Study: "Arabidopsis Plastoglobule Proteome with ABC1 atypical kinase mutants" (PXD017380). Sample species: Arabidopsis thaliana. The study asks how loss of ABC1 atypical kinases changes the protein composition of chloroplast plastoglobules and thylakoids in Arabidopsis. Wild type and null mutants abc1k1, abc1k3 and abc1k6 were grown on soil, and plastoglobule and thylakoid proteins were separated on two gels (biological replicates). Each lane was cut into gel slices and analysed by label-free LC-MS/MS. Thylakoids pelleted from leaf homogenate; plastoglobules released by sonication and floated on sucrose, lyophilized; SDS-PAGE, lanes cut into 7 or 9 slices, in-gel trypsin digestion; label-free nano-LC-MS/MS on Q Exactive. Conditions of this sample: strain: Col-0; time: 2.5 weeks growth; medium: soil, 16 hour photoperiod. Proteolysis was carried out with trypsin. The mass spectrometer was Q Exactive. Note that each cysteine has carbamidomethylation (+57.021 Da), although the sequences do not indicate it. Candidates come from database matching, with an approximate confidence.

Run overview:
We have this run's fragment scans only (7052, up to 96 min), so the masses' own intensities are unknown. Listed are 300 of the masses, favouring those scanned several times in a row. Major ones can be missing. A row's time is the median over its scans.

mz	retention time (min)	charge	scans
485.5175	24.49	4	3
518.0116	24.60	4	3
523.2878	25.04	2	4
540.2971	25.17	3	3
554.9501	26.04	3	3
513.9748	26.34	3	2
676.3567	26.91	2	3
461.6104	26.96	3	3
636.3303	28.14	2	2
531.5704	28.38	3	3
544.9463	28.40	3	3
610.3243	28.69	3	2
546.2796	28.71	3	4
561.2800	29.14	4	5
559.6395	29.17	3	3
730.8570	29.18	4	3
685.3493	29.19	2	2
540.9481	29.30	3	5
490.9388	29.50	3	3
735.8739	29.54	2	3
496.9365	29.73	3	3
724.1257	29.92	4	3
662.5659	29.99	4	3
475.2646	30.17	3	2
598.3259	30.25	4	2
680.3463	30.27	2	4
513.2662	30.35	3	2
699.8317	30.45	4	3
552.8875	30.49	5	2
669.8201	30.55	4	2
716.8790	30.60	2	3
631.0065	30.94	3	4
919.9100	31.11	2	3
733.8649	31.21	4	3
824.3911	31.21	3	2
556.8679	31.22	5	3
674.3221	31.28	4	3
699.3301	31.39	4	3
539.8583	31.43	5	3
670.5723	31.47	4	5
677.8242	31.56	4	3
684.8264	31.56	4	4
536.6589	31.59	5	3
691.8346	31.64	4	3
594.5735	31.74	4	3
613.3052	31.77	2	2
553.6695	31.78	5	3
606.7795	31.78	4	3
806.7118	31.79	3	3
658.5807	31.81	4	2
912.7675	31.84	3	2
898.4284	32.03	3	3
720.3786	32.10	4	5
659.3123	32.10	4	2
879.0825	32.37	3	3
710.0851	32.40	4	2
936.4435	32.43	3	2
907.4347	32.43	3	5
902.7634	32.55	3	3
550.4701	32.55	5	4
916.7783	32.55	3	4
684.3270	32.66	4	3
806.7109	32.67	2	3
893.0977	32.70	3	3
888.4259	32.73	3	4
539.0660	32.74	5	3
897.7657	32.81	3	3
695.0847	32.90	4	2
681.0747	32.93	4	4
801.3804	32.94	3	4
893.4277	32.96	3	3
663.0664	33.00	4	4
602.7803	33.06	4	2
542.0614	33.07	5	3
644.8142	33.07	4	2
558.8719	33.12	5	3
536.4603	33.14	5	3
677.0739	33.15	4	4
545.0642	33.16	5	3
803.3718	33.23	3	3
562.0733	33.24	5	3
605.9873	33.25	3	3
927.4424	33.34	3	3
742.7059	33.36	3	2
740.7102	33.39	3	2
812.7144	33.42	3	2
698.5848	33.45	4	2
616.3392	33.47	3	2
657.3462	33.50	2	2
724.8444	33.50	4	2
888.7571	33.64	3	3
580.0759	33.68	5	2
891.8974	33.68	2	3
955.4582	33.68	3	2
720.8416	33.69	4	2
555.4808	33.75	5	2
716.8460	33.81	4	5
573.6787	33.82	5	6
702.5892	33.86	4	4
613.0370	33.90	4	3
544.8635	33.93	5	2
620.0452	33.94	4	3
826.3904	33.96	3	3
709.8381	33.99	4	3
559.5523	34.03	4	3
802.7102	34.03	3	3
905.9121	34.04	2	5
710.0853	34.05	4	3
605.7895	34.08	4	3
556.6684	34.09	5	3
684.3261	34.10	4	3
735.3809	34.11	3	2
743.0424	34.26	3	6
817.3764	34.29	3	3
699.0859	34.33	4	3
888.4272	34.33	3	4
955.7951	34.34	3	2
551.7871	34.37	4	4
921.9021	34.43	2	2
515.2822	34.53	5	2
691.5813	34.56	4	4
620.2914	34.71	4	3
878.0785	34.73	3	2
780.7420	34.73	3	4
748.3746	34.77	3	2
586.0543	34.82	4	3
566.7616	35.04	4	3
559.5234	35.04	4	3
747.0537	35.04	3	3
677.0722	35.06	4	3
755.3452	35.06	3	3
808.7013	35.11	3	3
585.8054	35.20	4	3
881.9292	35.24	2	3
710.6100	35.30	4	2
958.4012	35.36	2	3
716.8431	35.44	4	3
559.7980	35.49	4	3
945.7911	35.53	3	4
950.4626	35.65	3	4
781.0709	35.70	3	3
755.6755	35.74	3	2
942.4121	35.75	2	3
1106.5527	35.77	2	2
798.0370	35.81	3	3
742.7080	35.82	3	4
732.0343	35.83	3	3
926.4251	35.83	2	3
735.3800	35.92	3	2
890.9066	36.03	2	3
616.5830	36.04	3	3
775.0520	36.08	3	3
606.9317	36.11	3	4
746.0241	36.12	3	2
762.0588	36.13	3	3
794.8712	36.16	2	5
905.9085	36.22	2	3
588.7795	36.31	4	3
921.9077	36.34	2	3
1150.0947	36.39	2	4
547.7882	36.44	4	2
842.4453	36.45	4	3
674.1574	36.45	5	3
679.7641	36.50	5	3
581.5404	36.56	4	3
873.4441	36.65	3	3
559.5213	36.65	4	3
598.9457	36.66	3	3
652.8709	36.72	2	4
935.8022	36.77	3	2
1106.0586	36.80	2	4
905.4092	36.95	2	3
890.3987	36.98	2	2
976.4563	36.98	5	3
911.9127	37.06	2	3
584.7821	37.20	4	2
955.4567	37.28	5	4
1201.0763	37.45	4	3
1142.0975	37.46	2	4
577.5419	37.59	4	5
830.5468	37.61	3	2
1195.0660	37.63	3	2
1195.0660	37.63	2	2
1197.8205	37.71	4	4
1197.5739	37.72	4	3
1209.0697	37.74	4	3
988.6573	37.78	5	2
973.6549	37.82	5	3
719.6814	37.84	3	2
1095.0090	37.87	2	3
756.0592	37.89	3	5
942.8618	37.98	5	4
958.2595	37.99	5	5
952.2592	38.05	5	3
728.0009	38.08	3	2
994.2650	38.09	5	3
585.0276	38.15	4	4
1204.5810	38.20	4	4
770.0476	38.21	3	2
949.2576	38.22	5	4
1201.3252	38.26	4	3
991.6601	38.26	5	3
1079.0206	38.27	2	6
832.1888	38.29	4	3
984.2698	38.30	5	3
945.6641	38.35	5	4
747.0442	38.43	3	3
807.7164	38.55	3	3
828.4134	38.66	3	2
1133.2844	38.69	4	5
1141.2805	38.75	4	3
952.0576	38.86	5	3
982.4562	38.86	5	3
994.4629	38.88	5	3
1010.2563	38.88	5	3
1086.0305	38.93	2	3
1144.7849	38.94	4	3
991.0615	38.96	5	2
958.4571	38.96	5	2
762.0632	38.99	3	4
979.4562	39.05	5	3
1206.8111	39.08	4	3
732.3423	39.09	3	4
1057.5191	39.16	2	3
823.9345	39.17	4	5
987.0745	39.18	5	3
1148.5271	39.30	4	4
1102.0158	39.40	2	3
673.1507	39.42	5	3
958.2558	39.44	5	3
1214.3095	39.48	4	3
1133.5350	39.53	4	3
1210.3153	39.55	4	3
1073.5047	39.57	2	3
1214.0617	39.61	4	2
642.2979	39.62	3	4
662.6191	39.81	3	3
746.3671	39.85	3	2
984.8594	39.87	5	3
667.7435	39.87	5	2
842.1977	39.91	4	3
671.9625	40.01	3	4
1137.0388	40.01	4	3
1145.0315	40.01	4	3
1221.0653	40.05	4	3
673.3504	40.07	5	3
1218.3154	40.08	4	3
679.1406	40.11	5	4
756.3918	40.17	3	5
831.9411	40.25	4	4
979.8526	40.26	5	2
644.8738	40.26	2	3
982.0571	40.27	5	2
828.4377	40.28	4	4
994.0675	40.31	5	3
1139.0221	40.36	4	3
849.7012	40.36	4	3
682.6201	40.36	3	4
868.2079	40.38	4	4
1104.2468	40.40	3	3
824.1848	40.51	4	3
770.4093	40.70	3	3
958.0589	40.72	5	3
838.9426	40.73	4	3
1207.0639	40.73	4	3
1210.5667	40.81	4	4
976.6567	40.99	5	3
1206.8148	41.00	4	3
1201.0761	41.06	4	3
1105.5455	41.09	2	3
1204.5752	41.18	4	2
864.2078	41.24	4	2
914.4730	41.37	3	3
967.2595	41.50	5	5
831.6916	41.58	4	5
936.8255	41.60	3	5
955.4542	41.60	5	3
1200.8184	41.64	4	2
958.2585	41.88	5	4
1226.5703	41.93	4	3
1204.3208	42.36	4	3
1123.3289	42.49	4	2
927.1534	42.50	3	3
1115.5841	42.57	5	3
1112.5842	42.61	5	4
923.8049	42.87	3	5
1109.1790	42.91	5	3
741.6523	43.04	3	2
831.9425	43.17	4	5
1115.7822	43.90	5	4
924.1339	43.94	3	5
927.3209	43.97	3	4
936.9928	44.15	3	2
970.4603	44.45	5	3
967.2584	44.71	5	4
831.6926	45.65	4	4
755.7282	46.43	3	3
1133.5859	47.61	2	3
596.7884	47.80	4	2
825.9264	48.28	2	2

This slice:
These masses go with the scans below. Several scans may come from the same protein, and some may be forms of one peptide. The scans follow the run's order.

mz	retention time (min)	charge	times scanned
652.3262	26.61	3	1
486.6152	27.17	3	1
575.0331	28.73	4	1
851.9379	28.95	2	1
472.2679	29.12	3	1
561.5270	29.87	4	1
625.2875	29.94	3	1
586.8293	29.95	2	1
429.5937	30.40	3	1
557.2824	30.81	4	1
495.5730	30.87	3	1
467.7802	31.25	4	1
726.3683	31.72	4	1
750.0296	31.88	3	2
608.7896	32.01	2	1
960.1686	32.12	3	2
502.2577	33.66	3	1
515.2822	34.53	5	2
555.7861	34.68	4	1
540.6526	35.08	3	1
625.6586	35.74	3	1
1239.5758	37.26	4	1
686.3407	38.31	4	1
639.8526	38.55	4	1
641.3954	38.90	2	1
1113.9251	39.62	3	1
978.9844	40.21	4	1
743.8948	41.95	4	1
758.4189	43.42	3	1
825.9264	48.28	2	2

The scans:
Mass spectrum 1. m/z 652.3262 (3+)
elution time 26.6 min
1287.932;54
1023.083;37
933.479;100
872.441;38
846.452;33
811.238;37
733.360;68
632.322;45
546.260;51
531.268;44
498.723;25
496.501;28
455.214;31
Putative peptide: DDLGKGGHELSLTTGNAGGR
How sure: 90%
Alternatives: none
Fragment assignments:
| m/z | ion |
|---|---|
| 455.214 | b9(2+) |
| 531.268 | y6 |
| 546.260 | b11-H2O(2+) |
| 632.322 | y7 |
| 733.360 | y8 |
| 846.452 | y9 |
| 933.479 | y10 |

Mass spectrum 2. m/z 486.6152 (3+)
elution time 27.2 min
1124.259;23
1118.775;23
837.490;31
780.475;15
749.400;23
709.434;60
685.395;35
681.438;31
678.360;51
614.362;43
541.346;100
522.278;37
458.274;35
Putative peptide: IRITGPAAGVM[+15.9949]TVR
How sure: 90%
Alternatives: none
Fragment assignments:
| m/z | ion |
|---|---|
| 458.274 | y4-CH4SO |
| 522.278 | y4 |
| 541.346 | b5 |
| 614.362 | y6-CH4SO |
| 678.360 | y6 |
| 681.438 | a7 |
| 709.434 | b7 |
| 749.400 | y7 |
| 780.475 | b8 |
| 837.490 | b9 |

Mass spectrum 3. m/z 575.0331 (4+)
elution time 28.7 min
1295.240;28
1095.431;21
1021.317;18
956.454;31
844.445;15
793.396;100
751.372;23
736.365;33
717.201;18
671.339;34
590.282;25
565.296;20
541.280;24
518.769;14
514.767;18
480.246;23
Putative peptide: KHNDKFVPDPYYGGAQGFEK
How sure: 90%
Alternatives: none
Fragment assignments:
| m/z | ion |
|---|---|
| 480.246 | y4 |
| 541.280 | b9(2+) |
| 671.339 | b11(2+) |
| 736.365 | y7 |
| 793.396 | y8 |
| 956.454 | y9 |

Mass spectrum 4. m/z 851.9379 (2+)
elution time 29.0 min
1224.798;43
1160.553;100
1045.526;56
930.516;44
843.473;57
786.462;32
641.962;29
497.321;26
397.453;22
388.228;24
Putative peptide: VTLTQDDSGPTTVNVR
How sure: 90%
Alternatives: none
Fragment assignments:
| m/z | ion |
|---|---|
| 388.228 | y3 |
| 786.462 | y7 |
| 843.473 | y8 |
| 930.516 | y9 |
| 1045.526 | y10 |
| 1160.553 | y11 |

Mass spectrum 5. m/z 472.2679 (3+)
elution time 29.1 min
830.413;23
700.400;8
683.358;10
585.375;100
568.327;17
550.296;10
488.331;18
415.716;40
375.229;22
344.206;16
Putative peptide: RPAKDFDPLSLR
How sure: 90%
Alternatives: none
Fragment assignments:
| m/z | ion |
|---|---|
| 375.229 | y3 |
| 415.716 | b7(2+) |
| 568.327 | b5 |
| 585.375 | y5 |
| 700.400 | y6 |
| 830.413 | b7 |

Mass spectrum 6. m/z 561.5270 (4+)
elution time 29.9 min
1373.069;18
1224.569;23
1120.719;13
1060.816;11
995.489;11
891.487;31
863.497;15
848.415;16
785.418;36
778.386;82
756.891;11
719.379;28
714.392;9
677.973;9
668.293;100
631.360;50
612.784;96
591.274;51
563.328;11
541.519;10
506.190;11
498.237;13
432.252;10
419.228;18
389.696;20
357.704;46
Putative peptide: VIRDFM[+15.9949]IQGGDFEKGN[+0.9840]GTGGK
How sure: 90%
Alternatives: none
Fragment assignments:
| m/z | ion |
|---|---|
| 389.696 | b6(2+) |
| 419.228 | y5 |
| 498.237 | y10(2+) |
| 591.274 | y7 |
| 612.784 | y13(2+) |
| 631.360 | b5 |
| 668.293 | y14-NH3(2+) |
| 719.379 | y8 |
| 778.386 | b6 |
| 848.415 | y9 |
| 891.487 | b7 |
| 995.489 | y10 |
| 1224.569 | y13 |

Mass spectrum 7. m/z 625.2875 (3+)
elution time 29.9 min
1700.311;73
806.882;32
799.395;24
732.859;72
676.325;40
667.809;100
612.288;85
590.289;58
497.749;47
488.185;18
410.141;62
Putative peptide: DFM[+15.9949]IQGGDFEKGNGTGGK
How sure: 90%
Alternatives: none
Fragment assignments:
| m/z | ion |
|---|---|
| 410.141 | b3 |
| 497.749 | y10(2+) |
| 590.289 | y7 |
| 612.288 | y13(2+) |
| 667.809 | y14-NH3(2+) |
| 676.325 | y14(2+) |
| 732.859 | y15(2+) |

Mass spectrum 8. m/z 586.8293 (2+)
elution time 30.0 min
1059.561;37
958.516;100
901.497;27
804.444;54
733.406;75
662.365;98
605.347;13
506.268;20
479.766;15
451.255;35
Putative peptide: ITGPAAGVMTVR
How sure: 98%
Alternatives: none
Fragment assignments:
| m/z | ion |
|---|---|
| 451.255 | y9(2+) |
| 479.766 | y10(2+) |
| 506.268 | y4 |
| 605.347 | y5 |
| 662.365 | y6 |
| 733.406 | y7 |
| 804.444 | y8 |
| 901.497 | y9 |
| 958.516 | y10 |
| 1059.561 | y11 |

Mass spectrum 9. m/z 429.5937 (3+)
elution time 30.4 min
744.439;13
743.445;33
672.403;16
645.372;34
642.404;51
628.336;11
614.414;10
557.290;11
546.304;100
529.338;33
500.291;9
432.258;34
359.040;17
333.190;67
Putative peptide: GKVMLIVNVASR
How sure: 90%
Alternatives: none
Fragment assignments:
| m/z | ion |
|---|---|
| 333.190 | y3 |
| 432.258 | y4 |
| 546.304 | y5 |
| 614.414 | a6 |
| 642.404 | b6 |
| 645.372 | y6 |

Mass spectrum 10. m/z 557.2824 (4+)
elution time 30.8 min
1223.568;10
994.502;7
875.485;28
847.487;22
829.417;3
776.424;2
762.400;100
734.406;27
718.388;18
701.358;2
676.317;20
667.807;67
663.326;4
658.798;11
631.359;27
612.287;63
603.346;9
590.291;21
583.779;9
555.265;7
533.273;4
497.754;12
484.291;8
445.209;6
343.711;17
Against scan 7, the neutral mass is about 352.26 Da heavier. Recurring here: scan 7's y7, y10(2+), y13(2+) and y14(2+). Moved by the same mass: that scan's b3 to 762.400 (b6 here).
Putative peptide: VIRDFMIQGGDFEKGNGTGGK
How sure: 99%
Alternatives: none
Fragment assignments:
| m/z | ion |
|---|---|
| 484.291 | b4 |
| 497.754 | y10(2+) |
| 533.273 | y6 |
| 555.265 | y11(2+) |
| 583.779 | y12(2+) |
| 590.291 | y7 |
| 612.287 | y13(2+) |
| 631.359 | b5 |
| 667.807 | y14-NH3(2+) |
| 676.317 | y14(2+) |
| 701.358 | y8-NH3 |
| 718.388 | y8 |
| 734.406 | a6 |
| 762.400 | b6 |
| 829.417 | y9-H2O |
| 847.487 | a7 |
| 875.485 | b7 |
| 994.502 | y10 |
| 1223.568 | y13 |

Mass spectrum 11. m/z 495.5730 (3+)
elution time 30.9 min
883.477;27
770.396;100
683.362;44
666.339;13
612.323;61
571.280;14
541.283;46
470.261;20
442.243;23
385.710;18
Putative peptide: DEVEELSAAASHAR
How sure: 90%
Alternatives: none
Fragment assignments:
| m/z | ion |
|---|---|
| 442.243 | y9(2+) |
| 541.283 | y5 |
| 571.280 | y11(2+) |
| 612.323 | y6 |
| 666.339 | y7-NH3 |
| 683.362 | y7 |
| 770.396 | y8 |
| 883.477 | y9 |

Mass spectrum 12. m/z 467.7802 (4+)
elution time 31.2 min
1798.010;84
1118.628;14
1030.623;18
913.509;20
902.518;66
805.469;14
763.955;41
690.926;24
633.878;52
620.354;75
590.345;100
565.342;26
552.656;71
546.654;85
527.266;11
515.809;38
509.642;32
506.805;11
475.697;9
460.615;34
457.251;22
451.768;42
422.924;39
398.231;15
Putative peptide: VLEFLHVKPGKGAAFVR
How sure: 99%
Alternatives: none
Fragment assignments:
| m/z | ion |
|---|---|
| 422.924 | y12(3+) |
| 451.768 | y9(2+) |
| 460.615 | y13(3+) |
| 509.642 | y14(3+) |
| 515.809 | y10(2+) |
| 527.266 | internal EFLH |
| 552.656 | y15(3+) |
| 565.342 | y11(2+) |
| 590.345 | y16(3+) |
| 620.354 | y6 |
| 633.878 | y12(2+) |
| 763.955 | y14(2+) |
| 805.469 | y8 |
| 902.518 | y9 |
| 1030.623 | y10 |

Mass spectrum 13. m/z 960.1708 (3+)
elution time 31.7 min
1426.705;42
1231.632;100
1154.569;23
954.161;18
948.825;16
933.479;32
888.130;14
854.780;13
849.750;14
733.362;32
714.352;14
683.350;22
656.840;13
Putative peptide: AFVVHELKDDLGKGGHELSLTTGNAGGR
How sure: 90%
Alternatives: none
Fragment assignments:
| m/z | ion |
|---|---|
| 656.840 | y13(2+) |
| 683.350 | b6 |
| 733.362 | y8 |
| 933.479 | y10 |
| 954.161 | prec-H2O(3+) |
| 1154.569 | b10 |
| 1231.632 | y24(2+) |
| 1426.705 | y15 |

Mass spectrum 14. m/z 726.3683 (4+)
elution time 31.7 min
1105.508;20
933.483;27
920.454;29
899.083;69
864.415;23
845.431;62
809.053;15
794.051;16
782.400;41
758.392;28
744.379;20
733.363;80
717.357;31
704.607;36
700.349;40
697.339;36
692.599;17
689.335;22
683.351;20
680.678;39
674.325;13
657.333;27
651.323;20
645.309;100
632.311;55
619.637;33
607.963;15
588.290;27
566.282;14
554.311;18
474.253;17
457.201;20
Putative peptide: AFVVHELKDDLGKGGHELSLTTGNAGGR and an aluminium ion in place of three protons (+23.958 Da), position not fixed by the fragments
How sure: 40%
Alternatives: none
Fragment assignments:
| m/z | ion |
|---|---|
| 554.311 | b5 |
| 619.637 | b17(3+) |
| 632.311 | y7 |
| 657.333 | b18(3+) |
| 683.351 | b6 |
| 733.363 | y8 |
| 758.392 | b14-H2O(2+) |
| 864.415 | b16(2+) |
| 920.454 | y19(2+) |
| 933.483 | y10 |

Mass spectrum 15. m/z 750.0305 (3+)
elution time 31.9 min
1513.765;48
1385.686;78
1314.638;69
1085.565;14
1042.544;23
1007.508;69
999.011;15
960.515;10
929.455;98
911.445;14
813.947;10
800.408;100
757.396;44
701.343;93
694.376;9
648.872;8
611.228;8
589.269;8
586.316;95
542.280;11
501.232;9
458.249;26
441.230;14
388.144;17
Putative peptide: SM[+15.9949]SANDIKAGTNIEVDGAPWR
How sure: 99%
Alternatives: none
Fragment assignments:
| m/z | ion |
|---|---|
| 441.230 | y3-NH3 |
| 458.249 | y3 |
| 586.316 | y5 |
| 701.343 | y6 |
| 757.396 | y14(2+) |
| 800.408 | y7 |
| 813.947 | y15(2+) |
| 911.445 | y8-H2O |
| 929.455 | y8 |
| 999.011 | y19-NH3(2+) |
| 1007.508 | y19(2+) |
| 1042.544 | y9 |
| 1314.638 | y12 |
| 1385.686 | y13 |
| 1513.765 | y14 |

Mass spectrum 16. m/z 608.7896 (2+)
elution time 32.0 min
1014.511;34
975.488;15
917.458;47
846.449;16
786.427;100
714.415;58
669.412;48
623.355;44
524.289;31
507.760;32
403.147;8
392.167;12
Putative peptide: SDPMYVVYSR
How sure: 99%
Alternatives: none
Fragment assignments:
| m/z | ion |
|---|---|
| 392.167 | internal PMY |
| 507.760 | y8(2+) |
| 524.289 | y4 |
| 623.355 | y5 |
| 786.427 | y6 |
| 917.458 | y7 |
| 1014.511 | y8 |

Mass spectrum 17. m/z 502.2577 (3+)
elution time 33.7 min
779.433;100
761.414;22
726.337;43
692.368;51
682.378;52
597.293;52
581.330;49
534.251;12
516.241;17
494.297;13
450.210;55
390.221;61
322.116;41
Putative peptide: K[+14.0157]FCFEPTSFTVK
How sure: 80%
Alternatives: KFCFE[+14.0157]PTSFTVK - 10%
Fragment assignments for the first candidate:
| m/z | ion |
|---|---|
| 390.221 | y7(2+) |
| 450.210 | b3 |
| 494.297 | y4 |
| 581.330 | y5 |
| 597.293 | b4 |
| 682.378 | y6 |
| 726.337 | b5 |
| 761.414 | y7-H2O |
| 779.433 | y7 |

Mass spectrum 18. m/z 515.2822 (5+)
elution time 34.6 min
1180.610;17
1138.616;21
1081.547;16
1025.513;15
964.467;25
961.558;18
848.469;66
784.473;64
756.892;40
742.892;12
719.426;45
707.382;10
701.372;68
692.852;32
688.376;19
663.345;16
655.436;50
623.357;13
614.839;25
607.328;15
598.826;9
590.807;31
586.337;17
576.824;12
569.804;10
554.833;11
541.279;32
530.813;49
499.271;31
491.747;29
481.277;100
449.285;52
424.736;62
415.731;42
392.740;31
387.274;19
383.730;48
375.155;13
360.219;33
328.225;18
Putative peptide: TSWLDNKHVVFGQVIEGM[+15.9949]KLVR
How sure: 90%
Alternatives: none
Fragment assignments:
| m/z | ion |
|---|---|
| 360.219 | y6(2+) |
| 387.274 | y3 |
| 392.740 | y7-CH4SO(2+) |
| 415.731 | y7-H2O(2+) |
| 424.736 | y7(2+) |
| 449.285 | y8-CH4SO(2+) |
| 481.277 | y8(2+) |
| 491.747 | b8(2+) |
| 530.813 | y9(2+) |
| 541.279 | b9(2+) |
| 586.337 | y10-NH3(2+) |
| 590.807 | b10(2+) |
| 614.839 | y11-NH3(2+) |
| 623.357 | y11(2+) |
| 688.376 | y12-NH3(2+) |
| 692.852 | b12(2+) |
| 719.426 | y6 |
| 756.892 | b13(2+) |
| 784.473 | y7-CH4SO |
| 848.469 | y7 |
| 961.558 | y8 |
| 964.467 | b8-H2O |
| 1081.547 | b9 |
| 1180.610 | b10 |

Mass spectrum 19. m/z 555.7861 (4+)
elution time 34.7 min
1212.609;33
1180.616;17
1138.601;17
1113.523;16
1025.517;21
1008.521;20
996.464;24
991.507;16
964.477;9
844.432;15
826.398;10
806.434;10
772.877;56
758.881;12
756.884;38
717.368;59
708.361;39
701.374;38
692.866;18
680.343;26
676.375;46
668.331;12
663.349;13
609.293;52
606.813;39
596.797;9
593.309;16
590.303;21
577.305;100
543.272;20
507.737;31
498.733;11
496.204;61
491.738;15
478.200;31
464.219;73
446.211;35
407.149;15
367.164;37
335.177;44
Putative peptide: TSW[+31.9898]LDNKHVVFGQVIEGMK
How sure: 80%
Alternatives: none
Fragment assignments:
| m/z | ion |
|---|---|
| 335.177 | y3 |
| 446.211 | y4-H2O |
| 464.219 | y4 |
| 498.733 | b8-H2O(2+) |
| 507.737 | b8(2+) |
| 577.305 | y5 |
| 606.813 | b10(2+) |
| 663.349 | y12-H2O(2+) |
| 676.375 | y6 |
| 680.343 | b11(2+) |
| 772.877 | b13(2+) |
| 844.432 | y8-NH3 |
| 991.507 | y9-NH3 |
| 996.464 | b8-H2O |
| 1008.521 | y9 |
| 1113.523 | b9 |
| 1212.609 | b10 |

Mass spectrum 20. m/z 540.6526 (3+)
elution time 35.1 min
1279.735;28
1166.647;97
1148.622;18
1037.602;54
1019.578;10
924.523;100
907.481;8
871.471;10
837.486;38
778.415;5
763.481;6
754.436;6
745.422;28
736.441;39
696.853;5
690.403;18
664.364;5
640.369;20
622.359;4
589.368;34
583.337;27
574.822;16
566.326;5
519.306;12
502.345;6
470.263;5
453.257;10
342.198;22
Putative peptide: IQVIELSTFSNKLK
How sure: 99%
Alternatives: none
Fragment assignments:
| m/z | ion |
|---|---|
| 470.263 | internal QVIE |
| 519.306 | y9(2+) |
| 566.326 | b5-NH3 |
| 574.822 | y10-H2O(2+) |
| 589.368 | y5 |
| 640.369 | y11(2+) |
| 736.441 | y6 |
| 745.422 | y13-NH3(2+) |
| 837.486 | y7 |
| 907.481 | y8-NH3 |
| 924.523 | y8 |
| 1037.602 | y9 |
| 1148.622 | y10-H2O |
| 1166.647 | y10 |
| 1279.735 | y11 |

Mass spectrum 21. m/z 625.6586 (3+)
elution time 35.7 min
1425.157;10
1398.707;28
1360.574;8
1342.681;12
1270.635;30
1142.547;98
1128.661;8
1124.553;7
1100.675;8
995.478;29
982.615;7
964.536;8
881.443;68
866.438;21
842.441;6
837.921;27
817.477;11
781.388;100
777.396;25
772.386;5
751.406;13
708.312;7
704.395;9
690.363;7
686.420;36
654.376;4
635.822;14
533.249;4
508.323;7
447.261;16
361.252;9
Putative peptide: ISIYGAKFEDENFTLK
How sure: 99%
Alternatives: none
Fragment assignments:
| m/z | ion |
|---|---|
| 361.252 | y3 |
| 508.323 | y4 |
| 635.822 | y10(2+) |
| 751.406 | y6 |
| 772.386 | y13-H2O(2+) |
| 781.388 | y13(2+) |
| 837.921 | y14(2+) |
| 866.438 | y7 |
| 881.443 | y15(2+) |
| 995.478 | y8 |
| 1124.553 | b10 |
| 1142.547 | y9 |
| 1270.635 | y10 |
| 1398.707 | y12 |

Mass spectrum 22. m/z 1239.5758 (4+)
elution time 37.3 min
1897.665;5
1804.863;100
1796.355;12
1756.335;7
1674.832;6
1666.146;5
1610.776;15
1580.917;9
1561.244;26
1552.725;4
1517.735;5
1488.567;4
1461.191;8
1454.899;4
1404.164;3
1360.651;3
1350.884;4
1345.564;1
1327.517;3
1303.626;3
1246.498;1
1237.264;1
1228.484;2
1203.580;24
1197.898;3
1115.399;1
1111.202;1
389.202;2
Putative peptide: unknown

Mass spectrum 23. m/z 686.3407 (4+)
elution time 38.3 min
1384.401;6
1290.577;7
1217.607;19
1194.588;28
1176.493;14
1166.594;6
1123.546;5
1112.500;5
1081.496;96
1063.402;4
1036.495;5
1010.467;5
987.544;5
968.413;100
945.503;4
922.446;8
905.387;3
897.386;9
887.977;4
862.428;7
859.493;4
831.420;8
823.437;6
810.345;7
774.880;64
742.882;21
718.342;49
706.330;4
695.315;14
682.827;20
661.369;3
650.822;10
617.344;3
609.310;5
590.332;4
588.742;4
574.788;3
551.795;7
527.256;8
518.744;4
Putative peptide: ASDFREFDLILAM[+15.9949]DDQNKEDILK
How sure: 90%
Alternatives: none
Fragment assignments:
| m/z | ion |
|---|---|
| 551.795 | y9(2+) |
| 609.310 | y10(2+) |
| 617.344 | y5 |
| 650.822 | y11-CH4SO(2+) |
| 682.827 | y11(2+) |
| 718.342 | y12(2+) |
| 742.882 | y13-CH4SO(2+) |
| 774.880 | y13(2+) |
| 831.420 | y14(2+) |
| 859.493 | y7 |
| 887.977 | y15(2+) |
| 968.413 | b8 |
| 987.544 | y8 |
| 1081.496 | b9 |
| 1166.594 | a10 |
| 1194.588 | b10 |
| 1217.607 | y10 |

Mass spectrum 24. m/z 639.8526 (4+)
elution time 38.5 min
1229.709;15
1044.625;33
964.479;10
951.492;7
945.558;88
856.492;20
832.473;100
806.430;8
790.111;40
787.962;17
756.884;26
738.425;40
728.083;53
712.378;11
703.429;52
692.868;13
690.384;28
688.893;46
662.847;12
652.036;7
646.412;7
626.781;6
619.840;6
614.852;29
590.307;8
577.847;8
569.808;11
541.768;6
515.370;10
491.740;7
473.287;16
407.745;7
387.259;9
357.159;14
Compared with scan 18, this peptide measures about 15.99 Da lighter. Shared peaks include that scan's b8(2+) and b13(2+). Moved by the same mass, divided by the ion's charge: that scan's y6 to 703.429, y7 to 832.473, y8 to 945.558, y8(2+) to 473.287.
Putative peptide: TSWLDNKHVVFGQVIEGMKLVR
How sure: 99%
Alternatives: none
Fragment assignments:
| m/z | ion |
|---|---|
| 357.159 | b3-H2O |
| 473.287 | y8(2+) |
| 491.740 | b8(2+) |
| 515.370 | y4 |
| 577.847 | y10-H2O(2+) |
| 646.412 | y5 |
| 652.036 | y17(3+) |
| 688.893 | y12(2+) |
| 690.384 | y18(3+) |
| 703.429 | y6 |
| 728.083 | y19(3+) |
| 738.425 | y13(2+) |
| 756.884 | b13(2+) |
| 787.962 | y14(2+) |
| 790.111 | y20(3+) |
| 806.430 | b14(2+) |
| 832.473 | y7 |
| 856.492 | y15(2+) |
| 945.558 | y8 |
| 964.479 | b8-H2O |
| 1044.625 | y9 |
| 1229.709 | y11 |

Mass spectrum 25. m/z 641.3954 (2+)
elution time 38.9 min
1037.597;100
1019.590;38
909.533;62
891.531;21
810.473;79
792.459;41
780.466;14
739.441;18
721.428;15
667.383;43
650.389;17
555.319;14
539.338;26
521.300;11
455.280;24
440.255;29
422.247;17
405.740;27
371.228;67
Putative peptide: EKIPSIAAVQLI
How sure: 99%
Alternatives: none
Fragment assignments:
| m/z | ion |
|---|---|
| 371.228 | b3 |
| 405.740 | b8(2+) |
| 440.255 | internal PSIAA |
| 455.280 | b9(2+) |
| 555.319 | b5 |
| 650.389 | b6-H2O |
| 721.428 | b7-H2O |
| 739.441 | b7 |
| 792.459 | b8-H2O |
| 810.473 | b8 |
| 891.531 | b9-H2O |
| 909.533 | b9 |
| 1019.590 | b10-H2O |
| 1037.597 | b10 |

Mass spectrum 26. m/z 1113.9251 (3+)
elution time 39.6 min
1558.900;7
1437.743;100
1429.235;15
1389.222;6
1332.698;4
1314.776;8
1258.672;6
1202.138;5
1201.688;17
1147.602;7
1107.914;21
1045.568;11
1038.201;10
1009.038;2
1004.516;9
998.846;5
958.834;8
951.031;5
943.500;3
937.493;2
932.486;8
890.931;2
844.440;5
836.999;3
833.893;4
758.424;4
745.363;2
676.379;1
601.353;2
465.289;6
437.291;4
Putative peptide: KDNHQIVGFHGKSSNMLHQLGVHVIPNGFK as its M+1 isotope
How sure: 15%
Alternatives: KDNHQIVGFHGKSSNMLHQLGVHVLPNGFK as its M+1 isotope - 15%
Fragment assignments for the first candidate:
| m/z | ion |
|---|---|
| 890.931 | b16(2+) |
| 937.493 | y17-NH3(2+) |
| 1107.914 | prec-NH3(3+) |
| 1332.698 | b24(2+) |
| 1389.222 | b25(2+) |
| 1429.235 | b26-NH3(2+) |
| 1437.743 | b26(2+) |
| 1558.900 | y14 |

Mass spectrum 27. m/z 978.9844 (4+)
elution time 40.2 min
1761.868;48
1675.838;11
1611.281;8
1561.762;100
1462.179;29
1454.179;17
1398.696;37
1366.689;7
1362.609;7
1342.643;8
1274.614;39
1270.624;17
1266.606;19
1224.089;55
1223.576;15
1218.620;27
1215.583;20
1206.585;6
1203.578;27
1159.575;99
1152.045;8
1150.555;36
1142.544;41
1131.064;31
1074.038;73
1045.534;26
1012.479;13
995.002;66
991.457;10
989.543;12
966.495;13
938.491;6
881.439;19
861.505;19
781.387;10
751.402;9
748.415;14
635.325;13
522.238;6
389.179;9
Compared with scan 21, this peptide measures about 2037.95 Da heavier. The peaks in common include scan 21's y6, y9, y10, y12, y13(2+) and y15(2+).
Putative peptide: IIKDFMIQGGDFTEGNGTGGISIYGAKFEDENFTLK
How sure: 99%
Alternatives: none
Fragment assignments:
| m/z | ion |
|---|---|
| 522.238 | internal KDFM |
| 748.415 | b6 |
| 751.402 | y6 |
| 781.387 | y13(2+) |
| 861.505 | b7 |
| 881.439 | y15(2+) |
| 966.495 | y17(2+) |
| 989.543 | b8 |
| 991.457 | b19(2+) |
| 995.002 | y18(2+) |
| 1045.534 | y19(2+) |
| 1074.038 | y20(2+) |
| 1131.064 | y21(2+) |
| 1142.544 | y9 |
| 1150.555 | y22-H2O(2+) |
| 1159.575 | y22(2+) |
| 1215.583 | y23-NH3(2+) |
| 1218.620 | b11 |
| 1224.089 | y23(2+) |
| 1270.624 | y10 |
| 1274.614 | y24(2+) |
| 1398.696 | y12 |
| 1454.179 | y28-NH3(2+) |
| 1561.762 | y13 |
| 1761.868 | y15 |

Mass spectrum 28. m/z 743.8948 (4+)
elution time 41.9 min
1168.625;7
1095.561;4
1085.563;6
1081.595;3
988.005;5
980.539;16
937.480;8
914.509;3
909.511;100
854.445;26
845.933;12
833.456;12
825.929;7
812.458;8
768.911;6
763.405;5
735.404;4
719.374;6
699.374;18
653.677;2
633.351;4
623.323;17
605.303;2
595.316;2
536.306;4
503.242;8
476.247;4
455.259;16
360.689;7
Putative peptide: FKAEFPIFDKVDVNGPSTAPIYEFLK
How sure: 99%
Alternatives: none
Fragment assignments:
| m/z | ion |
|---|---|
| 360.689 | b6(2+) |
| 455.259 | y7(2+) |
| 476.247 | b4 |
| 536.306 | y4 |
| 605.303 | b5-H2O |
| 623.323 | b5 |
| 633.351 | y11(2+) |
| 699.374 | y5 |
| 719.374 | b12(2+) |
| 763.405 | internal PIYEFL |
| 768.911 | b13(2+) |
| 812.458 | y6 |
| 825.929 | b14(2+) |
| 833.456 | b7 |
| 845.933 | b15-NH3(2+) |
| 854.445 | b15(2+) |
| 909.511 | y7 |
| 937.480 | b17-H2O(2+) |
| 980.539 | b8 |
| 988.005 | b18-H2O(2+) |
| 1081.595 | y9 |
| 1095.561 | b9 |
| 1168.625 | y10 |

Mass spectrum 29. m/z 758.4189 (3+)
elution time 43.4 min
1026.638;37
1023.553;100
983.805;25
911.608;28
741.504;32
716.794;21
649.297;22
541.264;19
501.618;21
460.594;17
Putative peptide: VQFSDLWDQKDGIAAVVLLR
How sure: 60%
Alternatives: none
Fragment assignments:
| m/z | ion |
|---|---|
| 741.504 | y7 |
| 911.608 | y9 |
| 1023.553 | y18(2+) |
| 1026.638 | y10 |

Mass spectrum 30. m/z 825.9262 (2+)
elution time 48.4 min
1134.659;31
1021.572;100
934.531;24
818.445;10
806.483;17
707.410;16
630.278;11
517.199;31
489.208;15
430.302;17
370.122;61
Putative peptide: GESDQLPSHVAARAGR
How sure: 30%
Alternatives: none
Fragment assignments:
| m/z | ion |
|---|---|
| 517.199 | b5 |
| 630.278 | b6 |
| 1021.572 | y10 |
| 1134.659 | y11 |

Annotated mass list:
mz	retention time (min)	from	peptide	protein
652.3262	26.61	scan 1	DDLGKGGHELSLTTGNAGGR	CSD2
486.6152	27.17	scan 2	IRITGPAAGVM[+15.9949]TVR	NIFU2
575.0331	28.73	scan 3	KHNDKFVPDPYYGGAQGFEK	ADP-ribosyl cyclase/cyclic ADP-ribose hydrolase (B7U881)
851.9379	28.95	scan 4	VTLTQDDSGPTTVNVR	CSD2
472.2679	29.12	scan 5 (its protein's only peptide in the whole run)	RPAKDFDPLSLR	LSF2 (rests on one peptide)
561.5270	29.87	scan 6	VIRDFM[+15.9949]IQGGDFEKGN[+0.9840]GTGGK	PNSL5
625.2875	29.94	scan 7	DFM[+15.9949]IQGGDFEKGNGTGGK	PNSL5
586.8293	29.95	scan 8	ITGPAAGVMTVR	NIFU2 (or a close relative)
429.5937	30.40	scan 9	GKVMLIVNVASR	GPX1
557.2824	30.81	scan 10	VIRDFMIQGGDFEKGNGTGGK	PNSL5
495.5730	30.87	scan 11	DEVEELSAAASHAR	CP12-2 (or a close relative)
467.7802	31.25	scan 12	VLEFLHVKPGKGAAFVR	Elongation factor P (EF-P) family protein (A0A654F590)
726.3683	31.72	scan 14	AFVVHELKDDLGKGGHELSLTTGNAGGR + an aluminium ion in place of three protons (+23.958 Da) (site open) (only a guess)	CSD2, if the peptide is right
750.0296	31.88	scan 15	SM[+15.9949]SANDIKAGTNIEVDGAPWR	Elongation factor P (EF-P) family protein (A0A654F590)
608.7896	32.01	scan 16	SDPMYVVYSR	Methyltransferase type 11 domain-containing protein (A0A178UTX2)
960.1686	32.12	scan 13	AFVVHELKDDLGKGGHELSLTTGNAGGR	CSD2
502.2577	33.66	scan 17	K[+14.0157]FCFEPTSFTVK (site uncertain)	PSBO1 (or a close relative)
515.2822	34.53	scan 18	TSWLDNKHVVFGQVIEGM[+15.9949]KLVR	CYP20-3
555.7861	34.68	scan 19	TSW[+31.9898]LDNKHVVFGQVIEGMK (uncertain)	CYP20-3, if the peptide is right
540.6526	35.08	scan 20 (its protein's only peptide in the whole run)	IQVIELSTFSNKLK	Ribosomal RNA small subunit methyltransferase G (A0A178W200) (rests on one peptide)
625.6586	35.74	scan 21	ISIYGAKFEDENFTLK	CYP20-3
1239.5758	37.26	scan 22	unknown	-
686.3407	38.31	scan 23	ASDFREFDLILAM[+15.9949]DDQNKEDILK	ADP-ribosyl cyclase/cyclic ADP-ribose hydrolase (B7U881)
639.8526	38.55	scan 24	TSWLDNKHVVFGQVIEGMKLVR	CYP20-3
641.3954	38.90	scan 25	EKIPSIAAVQLI	NIFU2
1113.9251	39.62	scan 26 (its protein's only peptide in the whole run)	KDNHQIVGFHGKSSNMLHQLGVHVIPNGFK as its M+1 isotope (only a guess)	JAL43 (or a close relative), if the peptide is right (rests on one peptide)
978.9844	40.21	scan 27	IIKDFMIQGGDFTEGNGTGGISIYGAKFEDENFTLK	CYP20-3
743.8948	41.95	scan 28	FKAEFPIFDKVDVNGPSTAPIYEFLK	GPX1
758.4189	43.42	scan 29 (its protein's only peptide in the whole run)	VQFSDLWDQKDGIAAVVLLR (uncertain)	F6H11.60, if the peptide is right (rests on one peptide)
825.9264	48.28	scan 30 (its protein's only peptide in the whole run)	GESDQLPSHVAARAGR (only a guess)	PGG domain-containing protein (A0A654FLK8), if the peptide is right (rests on one peptide)

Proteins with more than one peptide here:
- Scans 1, 4 and 13: 3 peptides of Superoxide dismutase [Cu-Zn] 2, chloroplastic (CSD2, O78310). These scans cover residues 81-96 and 178-205 of its 216 residues. Scan 14 may belong here too.
- Scans 2, 8 and 25: 3 peptides of NifU-like protein 2, chloroplastic (NIFU2, Q93W20). These scans cover residues 202-215 and 224-235 of its 235 residues. 1 of the peptides could also come from a close relative.
- Scans 3 and 23: 2 peptides of ADP-ribosyl cyclase/cyclic ADP-ribose hydrolase (B7U881). These scans cover residues 88-110 and 138-157 of its 1093 residues.
- Scans 6, 7 and 10: 2 peptides of Photosynthetic NDH subunit of lumenal location 5, chloroplastic (PNSL5, Q9ASS6). These scans cover residues 145-165 of its 259 residues.
- Scans 9 and 28: 2 peptides of Phospholipid hydroperoxide glutathione peroxidase 1, chloroplastic (GPX1, P52032). These scans cover residues 99-110 and 162-187 of its 236 residues.
- Scans 12 and 15: 2 peptides of Elongation factor P (EF-P) family protein (At3g08740, A0A654F590). These scans cover residues 52-89 of its 236 residues.
- Scans 18, 21, 24 and 27: 3 peptides of Peptidyl-prolyl cis-trans isomerase CYP20-3, chloroplastic (CYP20-3, P34791). These scans cover residues 147-182 and 210-231 of its 260 residues. Scan 19 may belong here too.